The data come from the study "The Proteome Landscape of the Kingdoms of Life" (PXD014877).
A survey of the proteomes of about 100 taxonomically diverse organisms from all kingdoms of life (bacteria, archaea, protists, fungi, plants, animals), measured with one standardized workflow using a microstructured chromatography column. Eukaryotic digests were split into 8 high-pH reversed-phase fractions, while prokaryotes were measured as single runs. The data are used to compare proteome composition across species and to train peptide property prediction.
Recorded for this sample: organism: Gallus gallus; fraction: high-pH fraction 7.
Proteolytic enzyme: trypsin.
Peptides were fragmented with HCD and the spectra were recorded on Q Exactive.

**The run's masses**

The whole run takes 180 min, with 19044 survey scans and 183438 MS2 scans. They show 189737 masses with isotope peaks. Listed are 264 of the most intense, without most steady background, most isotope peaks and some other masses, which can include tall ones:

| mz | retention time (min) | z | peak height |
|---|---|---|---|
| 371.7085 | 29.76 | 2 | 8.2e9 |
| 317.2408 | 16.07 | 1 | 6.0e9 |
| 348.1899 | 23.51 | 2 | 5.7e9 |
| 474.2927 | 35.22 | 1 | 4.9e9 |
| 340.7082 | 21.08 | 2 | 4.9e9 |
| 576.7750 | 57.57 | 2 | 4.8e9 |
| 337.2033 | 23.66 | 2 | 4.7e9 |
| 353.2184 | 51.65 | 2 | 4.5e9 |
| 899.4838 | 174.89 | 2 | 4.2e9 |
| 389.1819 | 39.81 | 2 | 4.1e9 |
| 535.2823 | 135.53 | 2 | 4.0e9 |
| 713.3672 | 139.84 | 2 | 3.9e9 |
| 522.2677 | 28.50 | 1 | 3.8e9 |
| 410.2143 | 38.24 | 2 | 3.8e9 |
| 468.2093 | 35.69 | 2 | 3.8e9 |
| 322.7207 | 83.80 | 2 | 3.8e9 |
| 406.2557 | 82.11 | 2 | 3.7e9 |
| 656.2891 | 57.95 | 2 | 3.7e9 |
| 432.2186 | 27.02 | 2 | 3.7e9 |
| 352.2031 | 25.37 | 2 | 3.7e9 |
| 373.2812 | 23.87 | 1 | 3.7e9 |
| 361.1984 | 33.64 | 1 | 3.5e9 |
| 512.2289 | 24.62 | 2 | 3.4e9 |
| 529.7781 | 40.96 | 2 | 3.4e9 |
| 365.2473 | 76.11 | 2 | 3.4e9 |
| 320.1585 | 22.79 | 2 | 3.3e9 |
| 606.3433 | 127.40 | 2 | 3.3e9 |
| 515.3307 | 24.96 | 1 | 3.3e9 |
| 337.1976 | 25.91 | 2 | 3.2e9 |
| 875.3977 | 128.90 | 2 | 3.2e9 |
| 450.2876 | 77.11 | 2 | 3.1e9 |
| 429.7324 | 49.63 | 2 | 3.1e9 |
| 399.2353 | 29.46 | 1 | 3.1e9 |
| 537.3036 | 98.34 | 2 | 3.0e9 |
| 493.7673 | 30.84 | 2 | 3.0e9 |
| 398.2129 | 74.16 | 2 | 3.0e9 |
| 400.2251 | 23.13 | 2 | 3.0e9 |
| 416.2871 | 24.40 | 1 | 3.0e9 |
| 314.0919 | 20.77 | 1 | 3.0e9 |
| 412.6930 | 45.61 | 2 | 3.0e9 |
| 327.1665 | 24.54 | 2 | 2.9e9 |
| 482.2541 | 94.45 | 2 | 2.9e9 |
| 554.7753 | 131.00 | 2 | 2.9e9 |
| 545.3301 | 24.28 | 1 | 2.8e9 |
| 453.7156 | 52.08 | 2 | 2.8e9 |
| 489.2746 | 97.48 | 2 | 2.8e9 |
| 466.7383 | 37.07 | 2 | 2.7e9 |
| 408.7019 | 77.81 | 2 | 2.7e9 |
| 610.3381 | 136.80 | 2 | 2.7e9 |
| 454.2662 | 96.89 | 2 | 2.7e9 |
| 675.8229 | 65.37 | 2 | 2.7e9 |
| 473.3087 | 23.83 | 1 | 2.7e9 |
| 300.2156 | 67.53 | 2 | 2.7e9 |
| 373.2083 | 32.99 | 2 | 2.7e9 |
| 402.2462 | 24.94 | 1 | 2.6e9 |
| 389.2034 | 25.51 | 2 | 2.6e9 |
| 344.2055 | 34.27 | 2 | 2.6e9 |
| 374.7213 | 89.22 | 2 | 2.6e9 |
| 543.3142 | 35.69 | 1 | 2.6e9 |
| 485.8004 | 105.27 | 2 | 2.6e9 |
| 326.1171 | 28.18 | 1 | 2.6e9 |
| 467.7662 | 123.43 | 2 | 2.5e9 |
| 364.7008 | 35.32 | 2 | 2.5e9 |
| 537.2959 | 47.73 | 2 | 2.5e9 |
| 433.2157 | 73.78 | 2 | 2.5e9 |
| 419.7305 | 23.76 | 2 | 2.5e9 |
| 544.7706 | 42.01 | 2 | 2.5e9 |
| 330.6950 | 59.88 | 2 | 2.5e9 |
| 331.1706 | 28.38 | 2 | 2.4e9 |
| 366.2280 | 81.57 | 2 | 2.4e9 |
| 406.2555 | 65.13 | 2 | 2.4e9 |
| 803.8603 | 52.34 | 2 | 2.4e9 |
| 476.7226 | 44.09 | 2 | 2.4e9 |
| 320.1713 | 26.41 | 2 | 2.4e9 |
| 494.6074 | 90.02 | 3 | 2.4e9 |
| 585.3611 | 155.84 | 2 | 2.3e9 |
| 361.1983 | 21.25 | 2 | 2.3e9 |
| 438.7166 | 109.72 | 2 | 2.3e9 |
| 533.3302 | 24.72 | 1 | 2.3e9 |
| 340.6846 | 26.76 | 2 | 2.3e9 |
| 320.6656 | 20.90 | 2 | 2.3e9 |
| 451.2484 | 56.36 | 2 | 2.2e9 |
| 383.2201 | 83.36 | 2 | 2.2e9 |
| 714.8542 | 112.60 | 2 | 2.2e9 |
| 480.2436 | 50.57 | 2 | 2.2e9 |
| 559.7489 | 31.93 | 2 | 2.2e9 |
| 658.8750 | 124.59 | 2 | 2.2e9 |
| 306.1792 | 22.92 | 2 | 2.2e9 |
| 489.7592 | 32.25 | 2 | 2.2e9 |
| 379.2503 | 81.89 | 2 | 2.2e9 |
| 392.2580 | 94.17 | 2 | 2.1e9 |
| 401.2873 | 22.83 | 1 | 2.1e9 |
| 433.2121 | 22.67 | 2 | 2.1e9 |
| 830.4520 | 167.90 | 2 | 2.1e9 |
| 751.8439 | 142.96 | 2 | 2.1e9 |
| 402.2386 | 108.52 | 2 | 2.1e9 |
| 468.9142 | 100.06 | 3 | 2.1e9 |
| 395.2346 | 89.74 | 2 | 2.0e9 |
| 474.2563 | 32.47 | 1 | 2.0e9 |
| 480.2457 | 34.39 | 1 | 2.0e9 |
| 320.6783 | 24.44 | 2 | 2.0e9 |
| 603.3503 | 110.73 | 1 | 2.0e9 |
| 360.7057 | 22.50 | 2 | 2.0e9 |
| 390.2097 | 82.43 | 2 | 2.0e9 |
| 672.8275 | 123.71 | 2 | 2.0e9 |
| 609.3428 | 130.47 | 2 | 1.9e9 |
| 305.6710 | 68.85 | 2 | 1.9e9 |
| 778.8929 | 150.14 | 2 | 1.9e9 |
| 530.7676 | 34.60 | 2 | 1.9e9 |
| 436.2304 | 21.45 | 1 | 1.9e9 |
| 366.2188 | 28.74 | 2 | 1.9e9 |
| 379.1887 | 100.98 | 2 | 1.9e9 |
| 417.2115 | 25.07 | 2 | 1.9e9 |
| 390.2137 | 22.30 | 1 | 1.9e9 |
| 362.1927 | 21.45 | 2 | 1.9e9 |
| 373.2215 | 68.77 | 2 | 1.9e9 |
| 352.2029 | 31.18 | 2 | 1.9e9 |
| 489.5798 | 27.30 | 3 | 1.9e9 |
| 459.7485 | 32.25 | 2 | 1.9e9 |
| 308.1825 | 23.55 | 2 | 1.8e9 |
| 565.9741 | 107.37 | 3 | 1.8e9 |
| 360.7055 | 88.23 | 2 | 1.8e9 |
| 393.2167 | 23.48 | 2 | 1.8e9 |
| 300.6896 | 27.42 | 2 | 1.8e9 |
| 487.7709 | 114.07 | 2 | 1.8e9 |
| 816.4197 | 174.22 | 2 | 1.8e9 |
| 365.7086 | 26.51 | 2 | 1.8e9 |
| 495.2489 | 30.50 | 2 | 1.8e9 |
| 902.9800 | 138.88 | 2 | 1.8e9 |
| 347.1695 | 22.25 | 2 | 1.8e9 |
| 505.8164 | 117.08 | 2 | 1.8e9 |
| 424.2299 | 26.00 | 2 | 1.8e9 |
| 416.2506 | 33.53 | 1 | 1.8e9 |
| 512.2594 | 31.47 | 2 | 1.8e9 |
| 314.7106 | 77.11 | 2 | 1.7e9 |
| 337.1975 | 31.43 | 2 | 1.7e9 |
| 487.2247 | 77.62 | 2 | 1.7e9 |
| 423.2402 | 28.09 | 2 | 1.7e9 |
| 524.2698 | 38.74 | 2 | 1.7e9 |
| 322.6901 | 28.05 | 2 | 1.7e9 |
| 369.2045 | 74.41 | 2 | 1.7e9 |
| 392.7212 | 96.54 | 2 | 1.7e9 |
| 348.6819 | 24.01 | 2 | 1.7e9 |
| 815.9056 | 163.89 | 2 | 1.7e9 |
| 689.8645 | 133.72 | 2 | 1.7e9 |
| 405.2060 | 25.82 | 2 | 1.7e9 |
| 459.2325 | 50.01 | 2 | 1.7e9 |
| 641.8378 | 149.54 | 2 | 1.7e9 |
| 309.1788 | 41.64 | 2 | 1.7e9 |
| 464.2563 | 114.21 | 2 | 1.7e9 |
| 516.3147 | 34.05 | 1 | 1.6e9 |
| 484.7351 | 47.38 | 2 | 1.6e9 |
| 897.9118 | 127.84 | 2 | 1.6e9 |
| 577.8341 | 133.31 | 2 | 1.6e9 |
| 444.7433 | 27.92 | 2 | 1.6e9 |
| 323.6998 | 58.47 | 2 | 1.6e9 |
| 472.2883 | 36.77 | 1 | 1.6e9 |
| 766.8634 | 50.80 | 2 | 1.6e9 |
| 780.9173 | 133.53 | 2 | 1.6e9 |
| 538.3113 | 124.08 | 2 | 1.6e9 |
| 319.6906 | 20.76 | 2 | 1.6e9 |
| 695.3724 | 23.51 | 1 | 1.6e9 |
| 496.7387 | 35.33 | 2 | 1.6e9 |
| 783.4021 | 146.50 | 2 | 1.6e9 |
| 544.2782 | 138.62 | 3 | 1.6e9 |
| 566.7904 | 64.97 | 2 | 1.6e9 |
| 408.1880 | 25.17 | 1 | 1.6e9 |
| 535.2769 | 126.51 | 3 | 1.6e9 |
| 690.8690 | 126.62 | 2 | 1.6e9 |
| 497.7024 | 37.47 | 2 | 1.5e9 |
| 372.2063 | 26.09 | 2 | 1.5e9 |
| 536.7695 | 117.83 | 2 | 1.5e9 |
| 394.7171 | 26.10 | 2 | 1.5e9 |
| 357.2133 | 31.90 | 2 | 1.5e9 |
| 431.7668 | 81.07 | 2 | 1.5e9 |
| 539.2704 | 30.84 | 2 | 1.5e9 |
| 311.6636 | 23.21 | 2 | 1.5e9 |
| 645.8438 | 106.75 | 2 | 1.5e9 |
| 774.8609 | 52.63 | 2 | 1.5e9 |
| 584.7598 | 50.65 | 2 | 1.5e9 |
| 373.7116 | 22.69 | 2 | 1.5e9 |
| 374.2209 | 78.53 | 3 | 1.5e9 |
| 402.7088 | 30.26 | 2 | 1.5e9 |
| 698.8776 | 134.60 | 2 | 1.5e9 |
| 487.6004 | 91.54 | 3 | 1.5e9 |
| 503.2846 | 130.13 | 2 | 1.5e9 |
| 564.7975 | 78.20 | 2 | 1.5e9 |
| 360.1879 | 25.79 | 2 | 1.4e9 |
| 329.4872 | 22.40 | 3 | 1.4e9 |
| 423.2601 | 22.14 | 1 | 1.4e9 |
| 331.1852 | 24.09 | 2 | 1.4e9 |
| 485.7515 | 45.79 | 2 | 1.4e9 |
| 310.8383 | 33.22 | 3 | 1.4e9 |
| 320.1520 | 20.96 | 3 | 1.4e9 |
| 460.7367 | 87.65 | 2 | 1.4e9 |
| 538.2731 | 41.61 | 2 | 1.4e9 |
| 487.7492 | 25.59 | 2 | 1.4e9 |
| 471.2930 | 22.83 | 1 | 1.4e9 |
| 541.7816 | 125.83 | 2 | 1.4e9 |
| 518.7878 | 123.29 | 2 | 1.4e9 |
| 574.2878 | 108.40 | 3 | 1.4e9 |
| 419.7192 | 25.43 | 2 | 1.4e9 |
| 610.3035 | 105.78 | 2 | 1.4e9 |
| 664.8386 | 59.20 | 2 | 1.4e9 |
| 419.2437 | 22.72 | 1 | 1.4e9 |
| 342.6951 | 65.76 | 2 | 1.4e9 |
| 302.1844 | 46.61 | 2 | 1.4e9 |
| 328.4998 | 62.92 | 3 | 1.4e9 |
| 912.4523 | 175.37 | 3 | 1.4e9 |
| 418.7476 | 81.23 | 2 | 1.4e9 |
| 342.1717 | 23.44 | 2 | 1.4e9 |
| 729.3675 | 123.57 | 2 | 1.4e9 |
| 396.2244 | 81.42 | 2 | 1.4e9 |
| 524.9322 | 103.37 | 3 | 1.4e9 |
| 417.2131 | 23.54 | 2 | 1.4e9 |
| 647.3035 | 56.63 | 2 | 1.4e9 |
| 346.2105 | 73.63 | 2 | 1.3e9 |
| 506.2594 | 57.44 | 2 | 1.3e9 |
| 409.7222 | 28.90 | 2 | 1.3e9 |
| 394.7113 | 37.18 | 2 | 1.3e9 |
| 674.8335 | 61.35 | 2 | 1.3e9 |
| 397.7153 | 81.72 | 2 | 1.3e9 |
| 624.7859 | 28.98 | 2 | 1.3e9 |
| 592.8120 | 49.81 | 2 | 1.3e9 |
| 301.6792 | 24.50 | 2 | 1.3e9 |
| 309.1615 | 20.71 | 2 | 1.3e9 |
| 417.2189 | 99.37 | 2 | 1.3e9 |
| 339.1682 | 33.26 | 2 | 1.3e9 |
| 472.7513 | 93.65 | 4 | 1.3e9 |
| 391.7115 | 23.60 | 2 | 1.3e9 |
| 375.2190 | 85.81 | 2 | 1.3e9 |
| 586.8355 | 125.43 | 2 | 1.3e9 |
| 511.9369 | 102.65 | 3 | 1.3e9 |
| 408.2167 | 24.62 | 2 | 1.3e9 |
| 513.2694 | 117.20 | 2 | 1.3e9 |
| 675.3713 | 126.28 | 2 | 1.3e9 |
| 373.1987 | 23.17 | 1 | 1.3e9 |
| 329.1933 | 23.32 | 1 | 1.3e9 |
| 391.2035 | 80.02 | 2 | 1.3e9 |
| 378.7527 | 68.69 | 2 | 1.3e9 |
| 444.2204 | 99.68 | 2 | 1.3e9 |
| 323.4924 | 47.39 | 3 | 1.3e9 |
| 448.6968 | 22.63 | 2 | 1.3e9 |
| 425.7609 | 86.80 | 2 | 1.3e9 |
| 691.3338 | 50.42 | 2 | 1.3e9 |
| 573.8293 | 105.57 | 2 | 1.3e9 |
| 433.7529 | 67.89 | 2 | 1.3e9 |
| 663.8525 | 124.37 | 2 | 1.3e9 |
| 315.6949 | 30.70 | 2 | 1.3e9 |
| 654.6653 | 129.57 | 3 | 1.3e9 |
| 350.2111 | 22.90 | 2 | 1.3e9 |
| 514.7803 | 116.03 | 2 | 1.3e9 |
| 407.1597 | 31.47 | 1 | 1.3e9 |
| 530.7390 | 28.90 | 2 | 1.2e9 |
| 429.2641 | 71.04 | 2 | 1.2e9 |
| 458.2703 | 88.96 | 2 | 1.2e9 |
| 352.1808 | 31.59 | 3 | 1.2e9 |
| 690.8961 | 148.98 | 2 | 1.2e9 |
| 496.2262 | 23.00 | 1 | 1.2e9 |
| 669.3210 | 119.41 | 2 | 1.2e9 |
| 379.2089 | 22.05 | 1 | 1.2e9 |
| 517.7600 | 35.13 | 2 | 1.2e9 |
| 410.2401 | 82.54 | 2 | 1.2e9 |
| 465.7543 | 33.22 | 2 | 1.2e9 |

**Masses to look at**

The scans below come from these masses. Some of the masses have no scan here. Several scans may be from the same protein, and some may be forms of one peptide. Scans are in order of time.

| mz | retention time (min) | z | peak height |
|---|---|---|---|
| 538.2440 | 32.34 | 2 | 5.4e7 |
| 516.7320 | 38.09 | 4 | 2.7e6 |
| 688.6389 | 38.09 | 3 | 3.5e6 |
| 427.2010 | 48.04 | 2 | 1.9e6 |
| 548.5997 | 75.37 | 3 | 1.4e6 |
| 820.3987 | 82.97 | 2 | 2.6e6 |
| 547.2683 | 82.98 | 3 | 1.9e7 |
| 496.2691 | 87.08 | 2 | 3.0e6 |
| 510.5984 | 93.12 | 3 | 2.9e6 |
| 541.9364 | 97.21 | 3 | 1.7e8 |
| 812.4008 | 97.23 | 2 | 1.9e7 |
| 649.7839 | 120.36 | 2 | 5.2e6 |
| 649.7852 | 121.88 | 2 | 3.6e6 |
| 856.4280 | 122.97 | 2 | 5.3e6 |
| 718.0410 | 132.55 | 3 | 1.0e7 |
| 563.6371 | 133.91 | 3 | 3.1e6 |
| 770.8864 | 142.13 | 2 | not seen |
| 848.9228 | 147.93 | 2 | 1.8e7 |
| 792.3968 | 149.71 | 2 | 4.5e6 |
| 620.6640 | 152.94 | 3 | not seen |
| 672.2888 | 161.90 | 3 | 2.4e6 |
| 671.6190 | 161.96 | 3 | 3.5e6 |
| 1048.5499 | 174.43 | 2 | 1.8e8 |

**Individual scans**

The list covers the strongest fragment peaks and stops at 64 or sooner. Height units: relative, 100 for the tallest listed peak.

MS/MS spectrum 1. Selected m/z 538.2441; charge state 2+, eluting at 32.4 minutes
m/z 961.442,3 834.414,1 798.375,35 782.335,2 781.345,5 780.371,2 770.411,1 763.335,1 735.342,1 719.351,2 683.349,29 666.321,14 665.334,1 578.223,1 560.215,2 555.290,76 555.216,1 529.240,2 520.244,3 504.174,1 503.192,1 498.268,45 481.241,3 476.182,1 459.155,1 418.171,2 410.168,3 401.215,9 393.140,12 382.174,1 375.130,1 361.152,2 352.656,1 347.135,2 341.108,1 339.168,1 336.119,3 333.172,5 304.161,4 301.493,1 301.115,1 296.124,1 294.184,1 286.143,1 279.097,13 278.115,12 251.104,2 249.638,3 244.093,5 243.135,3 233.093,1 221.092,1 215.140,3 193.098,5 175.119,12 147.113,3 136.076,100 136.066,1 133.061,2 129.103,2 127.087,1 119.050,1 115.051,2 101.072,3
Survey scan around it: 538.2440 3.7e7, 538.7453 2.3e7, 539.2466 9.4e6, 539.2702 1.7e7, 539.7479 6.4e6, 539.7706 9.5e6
Ion assignments:
| m/z | ion |
|---|---|
| 101.072 | imm(Q) |
| 115.051 | b2 |
| 136.076 | imm(Y) |
| 175.119 | y1 |
| 193.098 | internal GY-CO |
| 221.092 | internal GY |
| 244.093 | internal DQ |
| 251.104 | internal YD-CO |
| 278.115 | b3 |
| 279.097 | internal YD |
| 301.115 | internal DQG |
| 304.161 | y2 |
| 333.172 | y6-H2O++ |
| 336.119 | internal GYD |
| 375.130 | b4-H2O |
| 393.140 | b4 |
| 401.215 | y3 |
| 481.241 | y4-NH3 |
| 498.268 | y4 |
| 503.192 | b5-H2O |
| 504.174 | b5-NH3 |
| 529.240 | precursor-H2O++ |
| 555.290 | y5 |
| 560.215 | b6-H2O |
| 578.223 | b6 |
| 665.334 | y6-H2O |
| 666.321 | y6-NH3 |
| 683.349 | y6 |
| 780.371 | y7-H2O |
| 781.345 | y7-NH3 |
| 798.375 | y7 |
| 961.442 | y8 |
ID: GGYDQGPPER
Probability: 99%

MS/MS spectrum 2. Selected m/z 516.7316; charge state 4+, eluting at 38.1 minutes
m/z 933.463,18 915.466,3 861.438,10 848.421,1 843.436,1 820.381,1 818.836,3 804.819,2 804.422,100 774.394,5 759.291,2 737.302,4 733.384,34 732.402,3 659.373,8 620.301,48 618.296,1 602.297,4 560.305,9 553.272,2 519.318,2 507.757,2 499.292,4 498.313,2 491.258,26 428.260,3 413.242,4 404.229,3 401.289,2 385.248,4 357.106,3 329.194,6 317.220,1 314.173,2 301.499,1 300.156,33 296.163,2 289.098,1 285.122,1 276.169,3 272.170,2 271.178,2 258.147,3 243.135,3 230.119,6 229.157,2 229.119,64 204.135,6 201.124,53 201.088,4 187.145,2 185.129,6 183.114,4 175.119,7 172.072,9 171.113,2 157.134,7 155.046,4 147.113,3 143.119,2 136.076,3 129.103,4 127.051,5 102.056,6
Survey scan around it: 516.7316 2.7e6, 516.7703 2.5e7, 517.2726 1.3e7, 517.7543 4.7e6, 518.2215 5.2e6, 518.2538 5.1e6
Ion assignments:
| m/z | ion |
|---|---|
| 102.056 | imm(E) |
| 136.076 | imm(Y) |
| 175.119 | y1 |
| 272.170 | y2 |
| 296.163 | y5++ |
| 329.194 | y3 |
| 428.260 | y4 |
| 553.272 | y10++ |
| 737.302 | b14++ |
| 759.291 | b7 |
| 818.836 | b15++ |
| 820.381 | y8 |
ID: GREEGDDAEERDGGYVGPR
Probability: 90%

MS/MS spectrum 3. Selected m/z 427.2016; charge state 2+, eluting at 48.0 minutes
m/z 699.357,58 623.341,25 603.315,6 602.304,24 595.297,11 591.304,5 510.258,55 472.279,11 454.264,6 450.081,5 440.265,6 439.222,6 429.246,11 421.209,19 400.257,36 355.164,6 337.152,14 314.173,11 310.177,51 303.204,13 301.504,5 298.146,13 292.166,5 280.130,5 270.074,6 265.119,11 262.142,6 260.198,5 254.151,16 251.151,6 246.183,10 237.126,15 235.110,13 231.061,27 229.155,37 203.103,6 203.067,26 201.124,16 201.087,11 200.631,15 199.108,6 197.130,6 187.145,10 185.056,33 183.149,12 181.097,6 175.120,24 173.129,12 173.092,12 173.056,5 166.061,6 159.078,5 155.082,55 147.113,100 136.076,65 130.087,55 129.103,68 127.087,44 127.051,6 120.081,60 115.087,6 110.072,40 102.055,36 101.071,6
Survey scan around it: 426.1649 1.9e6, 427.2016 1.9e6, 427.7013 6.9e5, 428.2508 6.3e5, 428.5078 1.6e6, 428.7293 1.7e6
Ion assignments:
| m/z | ion |
|---|---|
| 102.055 | imm(E) |
| 129.103 | y1-H2O |
| 130.087 | y1-NH3 |
| 136.076 | imm(Y) |
| 147.113 | y1 |
| 203.067 | a2 |
| 231.061 | b2 |
| 292.166 | y2-H2O |
| 310.177 | y2 |
| 314.173 | internal IAE |
| 421.209 | y3-H2O |
| 439.222 | y3 |
| 510.258 | y4 |
| 623.341 | y5 |
ID: DDIAEYK
Probability: 90%

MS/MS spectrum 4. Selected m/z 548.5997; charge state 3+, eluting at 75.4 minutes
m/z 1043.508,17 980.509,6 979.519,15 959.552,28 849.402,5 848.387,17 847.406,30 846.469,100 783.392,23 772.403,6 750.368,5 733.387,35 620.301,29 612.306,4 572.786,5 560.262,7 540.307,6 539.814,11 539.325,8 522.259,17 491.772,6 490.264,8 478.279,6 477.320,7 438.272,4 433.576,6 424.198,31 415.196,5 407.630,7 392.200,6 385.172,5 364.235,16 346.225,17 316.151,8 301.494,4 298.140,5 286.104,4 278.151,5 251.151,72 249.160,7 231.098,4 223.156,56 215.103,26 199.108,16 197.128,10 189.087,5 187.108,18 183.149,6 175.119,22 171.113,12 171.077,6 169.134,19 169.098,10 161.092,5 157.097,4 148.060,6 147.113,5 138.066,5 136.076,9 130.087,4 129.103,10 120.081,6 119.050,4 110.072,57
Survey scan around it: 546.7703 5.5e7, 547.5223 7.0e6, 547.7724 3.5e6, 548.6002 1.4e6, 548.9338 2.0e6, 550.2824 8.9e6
Ion assignments:
| m/z | ion |
|---|---|
| 110.072 | imm(H) |
| 175.119 | y1 |
| 187.108 | a2 |
| 215.103 | b2 |
| 298.140 | b3-H2O |
| 316.151 | b3 |
| 385.172 | b4-H2O |
| 392.200 | y6-CH4SO++ |
| 415.196 | y6-H2O++ |
| 424.198 | y6++ |
| 522.259 | y8++ |
| 560.262 | y4 |
| 572.786 | y9++ |
| 612.306 | y10-H2O++ |
| 783.392 | y6-CH4SO |
| 979.519 | y8-CH4SO |
| 1043.508 | y8 |
ID: VDTSPTPVPW(kyn)HTM(ox)R
Probability: 85%
Other contenders: another sequence or form (confidence 15%)

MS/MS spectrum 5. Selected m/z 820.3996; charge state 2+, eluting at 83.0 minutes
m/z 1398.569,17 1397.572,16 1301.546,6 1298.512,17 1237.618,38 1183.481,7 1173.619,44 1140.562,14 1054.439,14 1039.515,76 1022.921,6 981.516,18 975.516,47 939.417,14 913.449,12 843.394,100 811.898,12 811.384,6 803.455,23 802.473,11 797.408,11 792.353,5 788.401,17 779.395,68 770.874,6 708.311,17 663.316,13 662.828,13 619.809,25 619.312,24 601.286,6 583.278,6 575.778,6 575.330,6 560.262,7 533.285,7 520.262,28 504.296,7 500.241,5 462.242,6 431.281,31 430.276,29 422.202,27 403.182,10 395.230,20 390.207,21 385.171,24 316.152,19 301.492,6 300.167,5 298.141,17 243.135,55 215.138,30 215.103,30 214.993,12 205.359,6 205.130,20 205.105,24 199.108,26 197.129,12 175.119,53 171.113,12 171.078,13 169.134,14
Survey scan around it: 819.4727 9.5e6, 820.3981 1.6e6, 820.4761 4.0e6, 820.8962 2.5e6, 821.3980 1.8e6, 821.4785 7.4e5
Relative to scan 4, this peptide measures about 3.99 Da lighter. The peaks in common include that scan's b2, b3, y1 and y4. Shifted by that mass, divided by the ion's charge: scan 4's y8 to 1039.515, y8++ to 520.262.
Ion assignments:
| m/z | ion |
|---|---|
| 169.134 | internal PV-CO |
| 171.113 | internal PT-CO |
| 175.119 | y1 |
| 197.129 | internal PV |
| 199.108 | internal PT |
| 215.103 | b2 |
| 298.141 | b3-H2O |
| 316.152 | b3 |
| 385.171 | b4-H2O |
| 395.230 | internal PTPV |
| 403.182 | b4 |
| 500.241 | b5 |
| 520.262 | y8++ |
| 560.262 | y4 |
| 583.278 | b6-H2O |
| 601.286 | b6 |
| 619.312 | y10++ |
| 619.809 | y10++ 13C |
| 662.828 | y11++ |
| 770.874 | y13++ |
| 779.395 | b8-H2O |
| 788.401 | precursor-CH4SO++ |
| 797.408 | b8 |
| 843.394 | y6 |
| 975.516 | y8-CH4SO |
| 1039.515 | y8 |
| 1140.562 | y9 |
| 1173.619 | y10-CH4SO |
| 1237.618 | y10 |
ID: VDTSPTPVPWHTM(ox)R
Probability: 99%
Likely co-fragmented peptide: IEVDEDFEEDNSAK [z=2] - b2 243.135, y9 1054.439, y10 1183.481, y11 1298.512, y12 1397.572

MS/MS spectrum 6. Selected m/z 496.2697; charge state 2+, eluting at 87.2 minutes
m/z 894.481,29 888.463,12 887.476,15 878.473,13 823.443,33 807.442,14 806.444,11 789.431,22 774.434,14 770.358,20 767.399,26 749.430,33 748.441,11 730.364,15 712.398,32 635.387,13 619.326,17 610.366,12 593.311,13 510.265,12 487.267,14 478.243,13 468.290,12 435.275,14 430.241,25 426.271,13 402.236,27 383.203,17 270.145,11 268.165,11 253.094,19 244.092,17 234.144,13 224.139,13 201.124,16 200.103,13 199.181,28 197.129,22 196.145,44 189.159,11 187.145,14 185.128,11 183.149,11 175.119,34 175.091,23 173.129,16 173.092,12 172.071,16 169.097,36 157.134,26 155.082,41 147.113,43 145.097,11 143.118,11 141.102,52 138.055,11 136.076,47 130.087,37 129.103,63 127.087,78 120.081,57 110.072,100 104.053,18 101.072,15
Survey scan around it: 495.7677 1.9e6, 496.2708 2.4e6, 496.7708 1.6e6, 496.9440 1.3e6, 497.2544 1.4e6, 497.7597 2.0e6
Ion assignments:
| m/z | ion |
|---|---|
| 120.081 | imm(F) |
| 175.119 | y1 |
| 435.275 | y3 |
| 487.267 | precursor-H2O++ |
| 635.387 | y5 |
| 749.430 | y6 |
| 789.431 | y7-NH3 |
| 806.444 | y7 |
ID: ANGNTVFLR
Probability: 40%
Other contenders: NGANSIFLR (confidence 35%); another sequence or form (confidence 25%)
More than one peptide fits the precursor and some of the fragments.

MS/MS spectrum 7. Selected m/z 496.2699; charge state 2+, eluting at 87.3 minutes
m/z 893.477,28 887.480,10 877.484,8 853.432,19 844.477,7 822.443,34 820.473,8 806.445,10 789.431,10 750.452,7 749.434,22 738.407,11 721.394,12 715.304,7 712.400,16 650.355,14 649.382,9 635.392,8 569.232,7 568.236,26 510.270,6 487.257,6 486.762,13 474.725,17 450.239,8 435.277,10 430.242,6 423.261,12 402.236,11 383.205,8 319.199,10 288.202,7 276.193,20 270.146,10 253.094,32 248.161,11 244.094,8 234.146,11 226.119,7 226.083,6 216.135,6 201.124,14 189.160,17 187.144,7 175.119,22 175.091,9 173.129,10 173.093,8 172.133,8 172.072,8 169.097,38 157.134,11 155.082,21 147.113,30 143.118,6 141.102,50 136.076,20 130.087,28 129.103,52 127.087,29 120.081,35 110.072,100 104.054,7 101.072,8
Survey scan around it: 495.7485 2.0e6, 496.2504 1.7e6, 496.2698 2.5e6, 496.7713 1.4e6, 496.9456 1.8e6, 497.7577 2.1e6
Ion assignments:
| m/z | ion |
|---|---|
| 120.081 | imm(F) |
| 172.072 | b2 |
| 175.119 | y1 |
| 226.083 | b3-NH3 |
| 288.202 | y2 |
| 430.242 | y8-H2O++ |
| 435.277 | y3 |
| 487.257 | precursor-H2O++ |
| 635.392 | y5 |
| 749.434 | y6 |
| 820.473 | y7 |
| 877.484 | y8 |
ID: NGANSIFLR
Probability: 85%
Other contenders: another sequence or form (confidence 15%)

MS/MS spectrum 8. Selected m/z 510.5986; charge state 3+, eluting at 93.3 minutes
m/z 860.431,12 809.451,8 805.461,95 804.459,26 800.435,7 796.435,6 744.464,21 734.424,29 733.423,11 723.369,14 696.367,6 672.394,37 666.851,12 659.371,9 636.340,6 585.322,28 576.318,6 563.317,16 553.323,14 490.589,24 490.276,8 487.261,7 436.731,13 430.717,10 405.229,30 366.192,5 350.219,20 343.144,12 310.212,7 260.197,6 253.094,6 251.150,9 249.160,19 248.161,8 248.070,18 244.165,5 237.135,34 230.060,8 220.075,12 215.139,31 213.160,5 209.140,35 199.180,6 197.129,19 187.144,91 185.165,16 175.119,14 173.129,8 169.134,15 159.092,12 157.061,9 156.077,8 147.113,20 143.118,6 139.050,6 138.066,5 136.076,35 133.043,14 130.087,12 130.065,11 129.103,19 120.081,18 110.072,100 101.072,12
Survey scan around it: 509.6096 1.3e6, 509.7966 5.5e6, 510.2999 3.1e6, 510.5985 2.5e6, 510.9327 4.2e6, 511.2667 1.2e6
Ion assignments:
| m/z | ion |
|---|---|
| 110.072 | imm(H) |
| 129.103 | y1-H2O |
| 130.087 | y1-NH3 |
| 133.043 | a1 |
| 147.113 | y1 |
| 220.075 | a2 |
| 230.060 | b2-H2O |
| 248.070 | b2 |
| 260.197 | y2 |
| 310.212 | internal IPV |
| 343.144 | b3-H2O |
| 350.219 | internal VLH |
| 430.717 | y8++ |
| 487.261 | y9++ |
| 553.323 | y11-CH4SO++ |
| 576.318 | y11-H2O++ |
| 585.322 | y11++ |
| 636.340 | y6 |
| 659.371 | y7-CH4SO |
| 723.369 | y7 |
| 796.435 | y8-CH4SO |
| 860.431 | y8 |
ID: C(cam)SIPVLHSSAAM(ox)LK
Probability: 99%

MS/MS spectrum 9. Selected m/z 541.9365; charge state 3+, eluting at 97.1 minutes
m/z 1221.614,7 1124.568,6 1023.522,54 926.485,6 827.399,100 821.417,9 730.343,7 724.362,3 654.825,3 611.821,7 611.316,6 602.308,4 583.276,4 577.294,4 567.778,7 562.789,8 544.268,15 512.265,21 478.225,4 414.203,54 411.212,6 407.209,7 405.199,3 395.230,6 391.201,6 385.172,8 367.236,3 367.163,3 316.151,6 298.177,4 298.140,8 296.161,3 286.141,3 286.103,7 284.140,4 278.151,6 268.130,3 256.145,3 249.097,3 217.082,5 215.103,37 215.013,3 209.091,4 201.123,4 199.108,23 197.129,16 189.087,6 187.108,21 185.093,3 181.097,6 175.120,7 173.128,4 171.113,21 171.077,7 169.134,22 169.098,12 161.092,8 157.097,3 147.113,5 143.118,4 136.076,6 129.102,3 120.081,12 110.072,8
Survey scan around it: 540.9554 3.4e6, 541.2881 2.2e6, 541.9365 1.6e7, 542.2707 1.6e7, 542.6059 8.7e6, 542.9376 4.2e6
Against scan 5, the neutral mass is about 16.00 Da lighter. Recurring here: scan 5's b2, b3 and y1. Moved by the same mass, divided by the ion's charge: scan 5's y4 to 544.268, y6 to 827.399, y8 to 1023.522, y8++ to 512.265, y9 to 1124.568.
Ion assignments:
| m/z | ion |
|---|---|
| 110.072 | imm(H) |
| 157.097 | internal SP-CO |
| 161.092 | internal TS-CO |
| 169.134 | internal PV-CO |
| 171.077 | internal TS-H2O |
| 171.113 | internal PT-CO |
| 175.120 | y1 |
| 181.097 | internal PT-H2O |
| 185.093 | internal SP |
| 187.108 | a2 |
| 189.087 | internal TS |
| 197.129 | internal PV |
| 199.108 | internal PT |
| 215.103 | b2 |
| 217.082 | internal DT |
| 256.145 | internal PW-CO |
| 268.130 | internal TSP-H2O |
| 278.151 | internal PTP-H2O |
| 284.140 | internal PW |
| 286.141 | internal TSP |
| 296.161 | internal PTP |
| 298.140 | b3-H2O |
| 298.177 | internal TPV |
| 316.151 | b3 |
| 385.172 | b4-H2O |
| 395.230 | internal PTPV |
| 405.199 | y6-H2O++ |
| 407.209 | y3 |
| 414.203 | y6++ |
| 512.265 | y8++ |
| 544.268 | y4 |
| 562.789 | y9++ |
| 583.276 | b6-H2O |
| 602.308 | y10-H2O++ |
| 611.316 | y10++ |
| 611.821 | y10++ 13C |
| 654.825 | y11++ |
| 730.343 | y5 |
| 827.399 | y6 |
| 1023.522 | y8 |
| 1124.568 | y9 |
| 1221.614 | y10 |
ID: VDTSPTPVPWHTMR
Probability: 99%
Likely co-fragmented peptide: FNPFVTSDR [z=2] - y4 478.225, y5 577.294, y6 724.362, y7 821.417

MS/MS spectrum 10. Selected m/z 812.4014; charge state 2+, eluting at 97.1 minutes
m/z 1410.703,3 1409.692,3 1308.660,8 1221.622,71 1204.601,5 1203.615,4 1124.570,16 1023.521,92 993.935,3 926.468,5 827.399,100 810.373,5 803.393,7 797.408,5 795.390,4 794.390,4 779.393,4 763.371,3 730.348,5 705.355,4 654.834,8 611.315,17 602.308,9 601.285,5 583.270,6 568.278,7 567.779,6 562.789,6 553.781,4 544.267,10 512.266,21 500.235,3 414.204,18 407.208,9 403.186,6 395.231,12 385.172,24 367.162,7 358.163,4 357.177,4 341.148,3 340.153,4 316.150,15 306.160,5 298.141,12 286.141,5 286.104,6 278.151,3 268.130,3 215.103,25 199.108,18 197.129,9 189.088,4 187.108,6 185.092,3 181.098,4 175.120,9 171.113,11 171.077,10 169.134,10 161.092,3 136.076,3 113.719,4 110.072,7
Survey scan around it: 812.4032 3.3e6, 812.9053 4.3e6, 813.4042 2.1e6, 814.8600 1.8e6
The same neutral mass as scan 9, in a different charge state and at about the same time. The peaks in common include scan 9's y6, y8, y8++, y9, y9++, y10, y10++ and y11++.
Ion assignments:
| m/z | ion |
|---|---|
| 110.072 | imm(H) |
| 161.092 | internal TS-CO |
| 169.134 | internal PV-CO |
| 171.077 | internal TS-H2O |
| 171.113 | internal PT-CO |
| 175.120 | y1 |
| 181.098 | internal PT-H2O |
| 185.092 | internal SP |
| 187.108 | a2 |
| 189.088 | internal TS |
| 197.129 | internal PV |
| 199.108 | internal PT |
| 215.103 | b2 |
| 268.130 | internal TSP-H2O |
| 286.141 | internal TSP |
| 298.141 | b3-H2O |
| 306.160 | y2 |
| 316.150 | b3 |
| 385.172 | b4-H2O |
| 395.231 | internal PTPV |
| 403.186 | b4 |
| 407.208 | y3 |
| 500.235 | b5 |
| 512.266 | y8++ |
| 544.267 | y4 |
| 553.781 | y9-H2O++ |
| 562.789 | y9++ |
| 583.270 | b6-H2O |
| 601.285 | b6 |
| 602.308 | y10-H2O++ |
| 611.315 | y10++ |
| 654.834 | y11++ |
| 705.355 | y12++ |
| 730.348 | y5 |
| 779.393 | b8-H2O |
| 797.408 | b8 |
| 803.393 | precursor-H2O++ |
| 810.373 | y6-NH3 |
| 827.399 | y6 |
| 926.468 | y7 |
| 1023.521 | y8 |
| 1124.570 | y9 |
| 1203.615 | y10-H2O |
| 1204.601 | y10-NH3 |
| 1221.622 | y10 |
| 1308.660 | y11 |
| 1409.692 | y12 |
| 1410.703 | y12 13C |
ID: VDTSPTPVPWHTMR
Probability: 99%

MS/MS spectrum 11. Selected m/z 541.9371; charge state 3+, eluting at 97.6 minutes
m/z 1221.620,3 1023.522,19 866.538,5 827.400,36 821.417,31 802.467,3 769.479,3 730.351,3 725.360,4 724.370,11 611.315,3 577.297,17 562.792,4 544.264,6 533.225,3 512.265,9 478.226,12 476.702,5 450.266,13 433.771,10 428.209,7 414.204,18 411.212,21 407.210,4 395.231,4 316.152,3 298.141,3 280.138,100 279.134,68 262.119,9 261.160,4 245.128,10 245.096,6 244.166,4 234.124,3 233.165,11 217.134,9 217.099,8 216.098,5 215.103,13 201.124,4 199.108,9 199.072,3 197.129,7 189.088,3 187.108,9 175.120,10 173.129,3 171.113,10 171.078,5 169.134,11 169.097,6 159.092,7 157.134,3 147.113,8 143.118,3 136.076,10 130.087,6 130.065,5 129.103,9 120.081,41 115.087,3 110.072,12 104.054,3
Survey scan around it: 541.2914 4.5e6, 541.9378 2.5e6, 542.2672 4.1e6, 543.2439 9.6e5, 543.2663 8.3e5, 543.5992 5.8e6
Same neutral mass as scan 10, in a different charge state and at about the same time. The peaks in common include scan 10's y4, y5, y6, y8, y8++, y9++, y10 and y10++.
Ion assignments:
| m/z | ion |
|---|---|
| 104.054 | imm(M) |
| 110.072 | imm(H) |
| 159.092 | imm(W) |
| 175.120 | y1 |
| 187.108 | a2 |
| 215.103 | b2 |
| 298.141 | b3-H2O |
| 316.152 | b3 |
| 395.231 | internal PTPV |
| 407.210 | y3 |
| 414.204 | y6++ |
| 512.265 | y8++ |
| 544.264 | y4 |
| 562.792 | y9++ |
| 611.315 | y10++ |
| 730.351 | y5 |
| 827.400 | y6 |
| 1023.522 | y8 |
| 1221.620 | y10 |
ID: VDTSPTPVPWHTMR
Probability: 99%

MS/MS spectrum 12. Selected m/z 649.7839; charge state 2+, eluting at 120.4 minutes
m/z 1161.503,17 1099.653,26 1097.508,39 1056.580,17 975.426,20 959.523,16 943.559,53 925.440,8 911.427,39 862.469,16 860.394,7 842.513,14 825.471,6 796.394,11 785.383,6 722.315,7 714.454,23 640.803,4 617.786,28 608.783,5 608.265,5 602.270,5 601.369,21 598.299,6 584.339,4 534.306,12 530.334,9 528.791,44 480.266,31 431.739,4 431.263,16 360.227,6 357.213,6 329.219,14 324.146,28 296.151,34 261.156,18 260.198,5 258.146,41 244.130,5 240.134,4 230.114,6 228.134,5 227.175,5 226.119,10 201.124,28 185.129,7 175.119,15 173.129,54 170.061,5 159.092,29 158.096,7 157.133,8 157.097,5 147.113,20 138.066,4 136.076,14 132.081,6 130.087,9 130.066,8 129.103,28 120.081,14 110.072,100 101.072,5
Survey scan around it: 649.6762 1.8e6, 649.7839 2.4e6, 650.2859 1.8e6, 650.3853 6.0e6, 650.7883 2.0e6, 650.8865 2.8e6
Ion assignments:
| m/z | ion |
|---|---|
| 110.072 | imm(H) |
| 120.081 | imm(F) |
| 136.076 | imm(Y) |
| 159.092 | imm(W) |
| 175.119 | y1 |
| 296.151 | a2 |
| 324.146 | b2 |
| 534.306 | y4-CH4SO |
| 598.299 | y4 |
| 617.786 | precursor-CH4SO++ |
| 796.394 | y6-CH4SO |
| 860.394 | y6 |
| 911.427 | y7-CH4SO |
| 975.426 | y7 |
| 1097.508 | y8-CH4SO |
| 1161.503 | y8 |
ID: HWDFDM(ox)YIR
Probability: 80%
Other contenders: another sequence or form (confidence 20%)

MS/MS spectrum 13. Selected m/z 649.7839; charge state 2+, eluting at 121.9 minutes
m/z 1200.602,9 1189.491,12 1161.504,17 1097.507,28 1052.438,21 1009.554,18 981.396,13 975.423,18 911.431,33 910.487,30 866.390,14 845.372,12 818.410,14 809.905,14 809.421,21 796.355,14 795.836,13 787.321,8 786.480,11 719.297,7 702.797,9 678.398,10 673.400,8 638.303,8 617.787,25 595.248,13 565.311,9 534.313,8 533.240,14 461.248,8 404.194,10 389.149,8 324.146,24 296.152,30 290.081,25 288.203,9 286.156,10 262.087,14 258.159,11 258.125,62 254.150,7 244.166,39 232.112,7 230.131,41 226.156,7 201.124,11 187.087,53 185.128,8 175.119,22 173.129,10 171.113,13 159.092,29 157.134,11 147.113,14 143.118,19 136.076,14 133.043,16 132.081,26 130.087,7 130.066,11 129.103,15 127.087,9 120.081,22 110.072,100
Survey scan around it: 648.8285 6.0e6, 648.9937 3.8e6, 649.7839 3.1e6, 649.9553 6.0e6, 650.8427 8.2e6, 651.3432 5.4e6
Ion assignments:
| m/z | ion |
|---|---|
| 110.072 | imm(H) |
| 120.081 | imm(F) |
| 136.076 | imm(Y) |
| 159.092 | imm(W) |
| 175.119 | y1 |
| 288.203 | y2 |
| 296.152 | a2 |
| 324.146 | b2 |
| 617.787 | precursor-CH4SO++ |
| 911.431 | y7-CH4SO |
| 975.423 | y7 |
| 1097.507 | y8-CH4SO |
| 1161.504 | y8 |
ID: HWDFDM(ox)YIR
Probability: 50%
Other contenders: another sequence or form (confidence 50%)

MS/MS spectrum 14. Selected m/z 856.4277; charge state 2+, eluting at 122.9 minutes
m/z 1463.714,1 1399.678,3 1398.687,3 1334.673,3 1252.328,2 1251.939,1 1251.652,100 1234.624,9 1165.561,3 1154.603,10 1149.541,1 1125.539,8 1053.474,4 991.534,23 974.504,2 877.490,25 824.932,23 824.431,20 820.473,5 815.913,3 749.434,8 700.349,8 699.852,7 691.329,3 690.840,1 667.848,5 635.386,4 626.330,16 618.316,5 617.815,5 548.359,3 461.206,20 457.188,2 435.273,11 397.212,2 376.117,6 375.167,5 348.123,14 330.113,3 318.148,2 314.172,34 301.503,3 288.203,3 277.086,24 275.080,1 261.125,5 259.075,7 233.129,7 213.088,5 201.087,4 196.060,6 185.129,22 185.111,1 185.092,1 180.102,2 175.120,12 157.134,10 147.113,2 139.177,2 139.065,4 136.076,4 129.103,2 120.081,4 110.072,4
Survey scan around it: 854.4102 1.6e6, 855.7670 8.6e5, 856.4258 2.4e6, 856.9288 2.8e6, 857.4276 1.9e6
Against scan 7, this peptide measures about 720.32 Da heavier. Shared peaks include that scan's y1, y2, y3, y5, y6, y7 and y8.
Ion assignments:
| m/z | ion |
|---|---|
| 120.081 | imm(F) |
| 136.076 | imm(Y) |
| 157.134 | a2 |
| 175.120 | y1 |
| 185.129 | b2 |
| 201.087 | internal AE |
| 233.129 | internal PY-CO |
| 259.075 | internal EM(ox)-H2O |
| 261.125 | internal PY |
| 277.086 | internal EM(ox) |
| 288.203 | y2 |
| 314.172 | b3 |
| 330.113 | internal AEM(ox)-H2O |
| 348.123 | internal AEM(ox) |
| 375.167 | internal PYN |
| 397.212 | b4-CH4SO |
| 435.273 | y3 |
| 461.206 | b4 |
| 548.359 | y4 |
| 617.815 | y11-NH3++ |
| 618.316 | y11-NH3++ 13C |
| 626.330 | y11++ |
| 635.386 | y5 |
| 667.848 | y12-CH4SO++ |
| 690.840 | y12-H2O++ |
| 691.329 | y12-NH3++ |
| 699.852 | y12++ |
| 700.349 | y12++ 13C |
| 749.434 | y6 |
| 820.473 | y7 |
| 824.431 | precursor-CH4SO++ |
| 824.932 | precursor-CH4SO++ 13C |
| 877.490 | y8 |
| 974.504 | y9-NH3 |
| 991.534 | y9 |
| 1154.603 | y10 |
| 1234.624 | y11-NH3 |
| 1251.652 | y11 |
| 1398.687 | y12 |
| 1399.678 | y12 13C |
ID: IAEM(ox)PYNGANSIFLR
Probability: 99%

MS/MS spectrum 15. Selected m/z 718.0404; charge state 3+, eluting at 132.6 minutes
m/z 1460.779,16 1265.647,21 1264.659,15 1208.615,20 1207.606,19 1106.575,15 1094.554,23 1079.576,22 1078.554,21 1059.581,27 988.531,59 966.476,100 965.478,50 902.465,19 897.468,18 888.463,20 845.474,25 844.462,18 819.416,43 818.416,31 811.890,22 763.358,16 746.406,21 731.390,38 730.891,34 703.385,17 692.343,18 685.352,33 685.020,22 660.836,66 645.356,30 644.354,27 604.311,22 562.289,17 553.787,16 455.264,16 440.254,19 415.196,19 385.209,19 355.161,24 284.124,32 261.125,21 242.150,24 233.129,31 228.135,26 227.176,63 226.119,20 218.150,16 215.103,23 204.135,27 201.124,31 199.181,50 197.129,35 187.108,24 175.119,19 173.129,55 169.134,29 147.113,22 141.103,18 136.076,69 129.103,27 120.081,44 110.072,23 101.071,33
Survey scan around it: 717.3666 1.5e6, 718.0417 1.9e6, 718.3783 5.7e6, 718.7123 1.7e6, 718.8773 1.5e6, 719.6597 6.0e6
Ion assignments:
| m/z | ion |
|---|---|
| 101.071 | imm(Q) |
| 120.081 | imm(F) |
| 129.103 | y1-H2O |
| 136.076 | imm(Y) |
| 147.113 | y1 |
| 169.134 | a2 |
| 187.108 | y2-NH3 |
| 197.129 | b2 |
| 204.135 | y2 |
| 415.196 | internal DNK(cam) |
| 685.020 | y17+++ |
| 685.352 | y17+++ 13C |
| 692.343 | b6 |
| 730.891 | y12++ |
| 731.390 | y12++ 13C |
| 888.463 | b8 |
| 966.476 | b16-NH3++ |
| 1264.659 | y10 |
| 1460.779 | y12 |
ID: VPYFNAPVYLDNK(cam)EQIGK
Probability: 30%
Other contenders: another sequence or form (confidence 70%)

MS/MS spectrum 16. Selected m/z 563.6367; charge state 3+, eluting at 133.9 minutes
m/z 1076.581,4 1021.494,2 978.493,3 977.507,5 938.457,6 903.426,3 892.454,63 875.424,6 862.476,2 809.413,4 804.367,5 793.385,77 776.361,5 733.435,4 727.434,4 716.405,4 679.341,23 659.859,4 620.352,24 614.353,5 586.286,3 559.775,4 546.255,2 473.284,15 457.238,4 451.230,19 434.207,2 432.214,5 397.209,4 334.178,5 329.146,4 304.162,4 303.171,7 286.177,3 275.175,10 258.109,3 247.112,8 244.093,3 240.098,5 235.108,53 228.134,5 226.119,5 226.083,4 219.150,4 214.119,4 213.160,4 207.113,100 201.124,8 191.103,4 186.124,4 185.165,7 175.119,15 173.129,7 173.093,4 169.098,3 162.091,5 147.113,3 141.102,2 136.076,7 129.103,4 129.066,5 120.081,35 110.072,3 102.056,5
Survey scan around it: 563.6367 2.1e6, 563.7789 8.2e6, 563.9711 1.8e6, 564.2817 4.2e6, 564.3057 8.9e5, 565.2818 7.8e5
Ion assignments:
| m/z | ion |
|---|---|
| 102.056 | a1 |
| 120.081 | imm(F) |
| 175.119 | y1 |
| 240.098 | b2-H2O |
| 258.109 | b2 |
| 457.238 | internal GK(cam)VD |
| 473.284 | y4 |
| 620.352 | y5 |
| 659.859 | y11++ |
| 716.405 | y12++ |
| 733.435 | y6 |
| 809.413 | b7-H2O |
| 862.476 | y7 |
| 938.457 | b8-H2O |
| 977.507 | y8 |
| 1076.581 | y9 |
ID: EQIGK(cam)VDEIFGQLR
Probability: 75%
Other contenders: another sequence or form (confidence 25%)

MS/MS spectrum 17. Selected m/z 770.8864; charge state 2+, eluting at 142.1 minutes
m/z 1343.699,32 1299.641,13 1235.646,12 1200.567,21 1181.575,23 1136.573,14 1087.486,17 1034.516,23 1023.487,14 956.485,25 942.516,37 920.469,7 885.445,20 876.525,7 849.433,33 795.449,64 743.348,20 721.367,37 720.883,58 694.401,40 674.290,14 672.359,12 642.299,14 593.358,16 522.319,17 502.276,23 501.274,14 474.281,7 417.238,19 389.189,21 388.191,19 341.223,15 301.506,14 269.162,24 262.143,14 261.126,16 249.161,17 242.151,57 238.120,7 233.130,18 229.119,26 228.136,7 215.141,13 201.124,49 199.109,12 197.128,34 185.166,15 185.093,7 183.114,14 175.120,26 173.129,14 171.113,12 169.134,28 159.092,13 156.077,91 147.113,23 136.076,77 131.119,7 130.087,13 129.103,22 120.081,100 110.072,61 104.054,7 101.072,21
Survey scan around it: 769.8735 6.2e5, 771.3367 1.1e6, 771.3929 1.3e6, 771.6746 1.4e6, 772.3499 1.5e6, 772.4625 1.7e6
Ion assignments:
| m/z | ion |
|---|---|
| 120.081 | imm(F) |
| 129.103 | y1-H2O |
| 130.087 | y1-NH3 |
| 136.076 | imm(Y) |
| 147.113 | y1 |
| 169.134 | a2 |
| 197.128 | b2 |
| 262.143 | y2 |
| 721.367 | y12++ |
| 849.433 | y7 |
| 920.469 | y8 |
| 1034.516 | y9 |
| 1181.575 | y10 |
ID: VPYFNAPVYLDN(deam)K
Probability: 99%

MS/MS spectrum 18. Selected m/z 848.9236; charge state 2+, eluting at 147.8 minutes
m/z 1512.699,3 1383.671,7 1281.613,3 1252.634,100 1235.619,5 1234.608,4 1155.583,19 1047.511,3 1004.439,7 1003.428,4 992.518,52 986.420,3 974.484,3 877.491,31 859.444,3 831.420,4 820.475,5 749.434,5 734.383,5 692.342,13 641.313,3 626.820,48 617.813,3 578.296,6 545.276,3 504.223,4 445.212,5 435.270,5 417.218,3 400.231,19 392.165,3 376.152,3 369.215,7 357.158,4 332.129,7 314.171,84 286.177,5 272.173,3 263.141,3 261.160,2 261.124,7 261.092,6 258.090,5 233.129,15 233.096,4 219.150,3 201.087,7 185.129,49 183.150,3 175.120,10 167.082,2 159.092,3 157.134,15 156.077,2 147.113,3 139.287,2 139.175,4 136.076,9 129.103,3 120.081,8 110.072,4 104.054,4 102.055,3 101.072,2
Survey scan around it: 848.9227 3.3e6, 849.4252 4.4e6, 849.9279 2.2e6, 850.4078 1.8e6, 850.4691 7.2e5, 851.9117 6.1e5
Compared with scan 14, this peptide measures about 15.01 Da lighter. The peaks in common include scan 14's b2, b3, y1, y3, y6, y7 and y8. Shifted by that mass, divided by the ion's charge: scan 14's y12 to 1383.671, y12++ to 692.342.
Ion assignments:
| m/z | ion |
|---|---|
| 102.055 | imm(E) |
| 104.054 | imm(M) |
| 120.081 | imm(F) |
| 136.076 | imm(Y) |
| 157.134 | a2 |
| 175.120 | y1 |
| 185.129 | b2 |
| 201.087 | internal AE |
| 233.096 | internal EM-CO |
| 233.129 | internal PY-CO |
| 261.092 | internal EM |
| 261.124 | internal PY |
| 261.160 | internal IF |
| 286.177 | a3 |
| 314.171 | b3 |
| 332.129 | internal AEM |
| 376.152 | internal PYN(deam) |
| 392.165 | internal MPY |
| 417.218 | a4 |
| 435.270 | y3 |
| 445.212 | b4 |
| 578.296 | y10++ |
| 617.813 | y11-H2O++ |
| 626.820 | y11++ |
| 692.342 | y12++ |
| 749.434 | y6 |
| 820.475 | y7 |
| 877.491 | y8 |
| 992.518 | y9 |
| 1155.583 | y10 |
| 1235.619 | y11-NH3 |
| 1252.634 | y11 |
| 1383.671 | y12 |
ID: IAEMPYN(deam)GANSIFLR
Probability: 99%

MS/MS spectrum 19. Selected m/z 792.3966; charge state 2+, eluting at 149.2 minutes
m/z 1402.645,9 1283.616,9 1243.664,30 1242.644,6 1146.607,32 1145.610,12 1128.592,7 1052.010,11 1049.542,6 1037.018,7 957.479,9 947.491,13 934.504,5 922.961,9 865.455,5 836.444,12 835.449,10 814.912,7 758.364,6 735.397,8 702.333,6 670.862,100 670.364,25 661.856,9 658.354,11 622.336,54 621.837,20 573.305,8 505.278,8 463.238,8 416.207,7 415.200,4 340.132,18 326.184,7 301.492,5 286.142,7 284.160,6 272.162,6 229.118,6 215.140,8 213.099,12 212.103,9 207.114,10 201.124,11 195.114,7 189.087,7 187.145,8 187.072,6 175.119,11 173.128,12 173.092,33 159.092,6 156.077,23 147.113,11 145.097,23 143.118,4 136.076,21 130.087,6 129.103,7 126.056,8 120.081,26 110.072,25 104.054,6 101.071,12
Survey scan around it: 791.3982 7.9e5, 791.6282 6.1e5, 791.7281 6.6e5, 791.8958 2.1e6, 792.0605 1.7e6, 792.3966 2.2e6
Ion assignments: -
ID: none found

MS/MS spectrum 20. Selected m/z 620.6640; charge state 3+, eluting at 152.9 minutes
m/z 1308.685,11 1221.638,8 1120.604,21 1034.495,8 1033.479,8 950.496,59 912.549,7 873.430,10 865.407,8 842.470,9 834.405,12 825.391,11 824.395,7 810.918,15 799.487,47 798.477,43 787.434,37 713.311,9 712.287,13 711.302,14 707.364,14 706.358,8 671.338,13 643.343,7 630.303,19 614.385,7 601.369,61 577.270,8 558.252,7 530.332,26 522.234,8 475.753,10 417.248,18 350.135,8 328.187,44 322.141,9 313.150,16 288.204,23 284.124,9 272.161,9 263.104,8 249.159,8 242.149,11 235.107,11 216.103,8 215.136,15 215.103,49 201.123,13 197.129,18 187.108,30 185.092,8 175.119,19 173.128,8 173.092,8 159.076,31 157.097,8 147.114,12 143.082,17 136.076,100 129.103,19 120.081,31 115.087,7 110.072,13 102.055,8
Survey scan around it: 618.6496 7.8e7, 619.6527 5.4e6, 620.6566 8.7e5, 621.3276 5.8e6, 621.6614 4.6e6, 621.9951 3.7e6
Ion assignments: -
ID: no peptide assigned

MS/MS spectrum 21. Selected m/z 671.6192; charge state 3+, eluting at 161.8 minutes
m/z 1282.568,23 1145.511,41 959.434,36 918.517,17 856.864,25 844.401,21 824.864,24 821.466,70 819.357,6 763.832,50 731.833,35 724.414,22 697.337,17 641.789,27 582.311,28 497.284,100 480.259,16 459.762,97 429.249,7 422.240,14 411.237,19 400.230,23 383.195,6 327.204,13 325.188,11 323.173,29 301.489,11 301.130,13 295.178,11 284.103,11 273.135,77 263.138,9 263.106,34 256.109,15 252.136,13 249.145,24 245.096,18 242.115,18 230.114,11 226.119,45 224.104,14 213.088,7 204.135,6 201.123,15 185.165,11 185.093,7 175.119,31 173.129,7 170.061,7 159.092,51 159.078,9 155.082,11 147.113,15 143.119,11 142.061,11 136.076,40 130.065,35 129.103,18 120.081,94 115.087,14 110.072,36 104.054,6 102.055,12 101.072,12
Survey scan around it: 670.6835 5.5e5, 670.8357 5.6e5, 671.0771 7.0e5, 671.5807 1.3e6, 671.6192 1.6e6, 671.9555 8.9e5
Ion assignments:
| m/z | ion |
|---|---|
| 102.055 | imm(E) |
| 104.054 | imm(M) |
| 110.072 | imm(H) |
| 120.081 | imm(F) |
| 136.076 | imm(Y) |
| 159.092 | imm(W) |
| 175.119 | y1 |
| 245.096 | internal PM(ox) |
| 273.135 | a2 |
| 284.103 | b2-NH3 |
| 301.130 | b2 |
| 582.311 | y4 |
| 641.789 | y9++ |
| 697.337 | y5 |
| 731.833 | y11-CH4SO++ |
| 763.832 | y11++ |
| 824.864 | y13-CH4SO++ |
| 844.401 | y6 |
| 856.864 | y13++ |
| 959.434 | y7 |
| 1145.511 | y8 |
| 1282.568 | y9 |
ID: NWGEPM(ox)HWDFDMYIR
Probability: 99%

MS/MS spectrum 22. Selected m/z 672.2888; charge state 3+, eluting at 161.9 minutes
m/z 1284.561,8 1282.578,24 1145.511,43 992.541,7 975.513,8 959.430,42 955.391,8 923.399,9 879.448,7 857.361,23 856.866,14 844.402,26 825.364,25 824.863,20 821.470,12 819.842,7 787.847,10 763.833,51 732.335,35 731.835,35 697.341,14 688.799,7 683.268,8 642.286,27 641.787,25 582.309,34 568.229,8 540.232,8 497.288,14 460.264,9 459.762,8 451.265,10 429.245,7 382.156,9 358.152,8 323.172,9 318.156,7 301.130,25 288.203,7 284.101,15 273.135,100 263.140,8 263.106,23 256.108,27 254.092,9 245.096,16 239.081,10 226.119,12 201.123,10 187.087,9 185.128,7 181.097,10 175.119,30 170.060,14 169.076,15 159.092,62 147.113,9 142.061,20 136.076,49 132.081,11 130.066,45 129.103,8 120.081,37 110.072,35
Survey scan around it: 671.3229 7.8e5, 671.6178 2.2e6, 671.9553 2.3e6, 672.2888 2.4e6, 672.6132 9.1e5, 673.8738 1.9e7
Ion assignments:
| m/z | ion |
|---|---|
| 110.072 | imm(H) |
| 120.081 | imm(F) |
| 136.076 | imm(Y) |
| 159.092 | imm(W) |
| 175.119 | y1 |
| 245.096 | internal PM(ox) |
| 263.106 | internal DF |
| 273.135 | a2 |
| 284.101 | b2-NH3 |
| 288.203 | y2 |
| 301.130 | b2 |
| 358.152 | b3 |
| 382.156 | internal PM(ox)H |
| 451.265 | y3 |
| 582.309 | y4 |
| 641.787 | y9++ |
| 642.286 | y9++ 13C |
| 697.341 | y5 |
| 731.835 | y11-CH4SO++ |
| 732.335 | y11-CH4SO++ 13C |
| 763.833 | y11++ |
| 819.842 | y12-NH3++ |
| 824.863 | y13-CH4SO++ |
| 825.364 | y13-CH4SO++ 13C |
| 844.402 | y6 |
| 856.866 | y13++ |
| 857.361 | y13++ 13C |
| 959.430 | y7 |
| 1145.511 | y8 |
| 1282.578 | y9 |
ID: NWGEPM(ox)HWDFDMYIR isolated at M+2
Probability: 98%

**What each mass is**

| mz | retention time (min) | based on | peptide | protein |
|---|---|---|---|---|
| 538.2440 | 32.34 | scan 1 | GGYDQGPPER | GAR1 |
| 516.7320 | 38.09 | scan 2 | GREEGDDAEERDGGYVGPR | BYSL |
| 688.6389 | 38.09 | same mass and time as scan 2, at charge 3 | GREEGDDAEERDGGYVGPR | BYSL |
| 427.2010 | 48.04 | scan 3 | DDIAEYK | BYSL |
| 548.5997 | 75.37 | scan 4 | VDTSPTPVPW(kyn)HTM(ox)R | NDUFB8 |
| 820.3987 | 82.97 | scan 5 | VDTSPTPVPWHTM(ox)R | NDUFB8 |
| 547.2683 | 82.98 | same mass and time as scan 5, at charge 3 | VDTSPTPVPWHTM(ox)R | NDUFB8 |
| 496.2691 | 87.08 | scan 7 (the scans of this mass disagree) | NGANSIFLR | BYSL |
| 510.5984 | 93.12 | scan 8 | C(cam)SIPVLHSSAAM(ox)LK | BYSL |
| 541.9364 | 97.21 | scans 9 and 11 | VDTSPTPVPWHTMR | NDUFB8 |
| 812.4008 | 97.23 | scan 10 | VDTSPTPVPWHTMR | NDUFB8 |
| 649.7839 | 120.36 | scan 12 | HWDFDM(ox)YIR (uncertain) | NDUFB8, if the peptide is right |
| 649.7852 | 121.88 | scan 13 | HWDFDM(ox)YIR (uncertain) | NDUFB8, if the peptide is right |
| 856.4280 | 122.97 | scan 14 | IAEM(ox)PYNGANSIFLR | BYSL |
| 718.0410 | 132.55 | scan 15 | VPYFNAPVYLDNK(cam)EQIGK (only a guess) | GAR1, if the peptide is right |
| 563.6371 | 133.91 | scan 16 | EQIGK(cam)VDEIFGQLR (uncertain) | GAR1, if the peptide is right |
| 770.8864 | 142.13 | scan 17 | VPYFNAPVYLDN(deam)K | GAR1 |
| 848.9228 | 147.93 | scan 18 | IAEMPYN(deam)GANSIFLR | BYSL |
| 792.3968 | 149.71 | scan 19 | unassigned | - |
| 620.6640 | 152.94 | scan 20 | unassigned | - |
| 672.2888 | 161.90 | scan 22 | NWGEPM(ox)HWDFDMYIR isolated at M+2 | NDUFB8 |
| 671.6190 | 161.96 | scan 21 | NWGEPM(ox)HWDFDMYIR | NDUFB8 |
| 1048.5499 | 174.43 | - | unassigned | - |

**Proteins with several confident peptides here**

- Scans 1 and 17: 2 peptides of H/ACA ribonucleoprotein complex subunit (GAR1, A0A8V0XKC4). These scans cover residues 55-64 and 90-102 of its 236 residues. Scans 15 and 16 may belong here too.
- Scans 2, 3, 7, 8, 14 and 18: 5 peptides of Bystin like (BYSL, A0A8V1A650). These scans cover residues 28-46, 250-256 and 305-333 of its 428 residues.
- Scans 4, 5, 9, 10, 11, 21 and 22: 2 peptides of NADH dehydrogenase [ubiquinone] 1 beta subcomplex subunit 8, mitochondrial (NDUFB8, Q5ZJW2). These scans cover residues 105-119 and 122-135 of its 191 residues. Scans 12 and 13 may belong here too.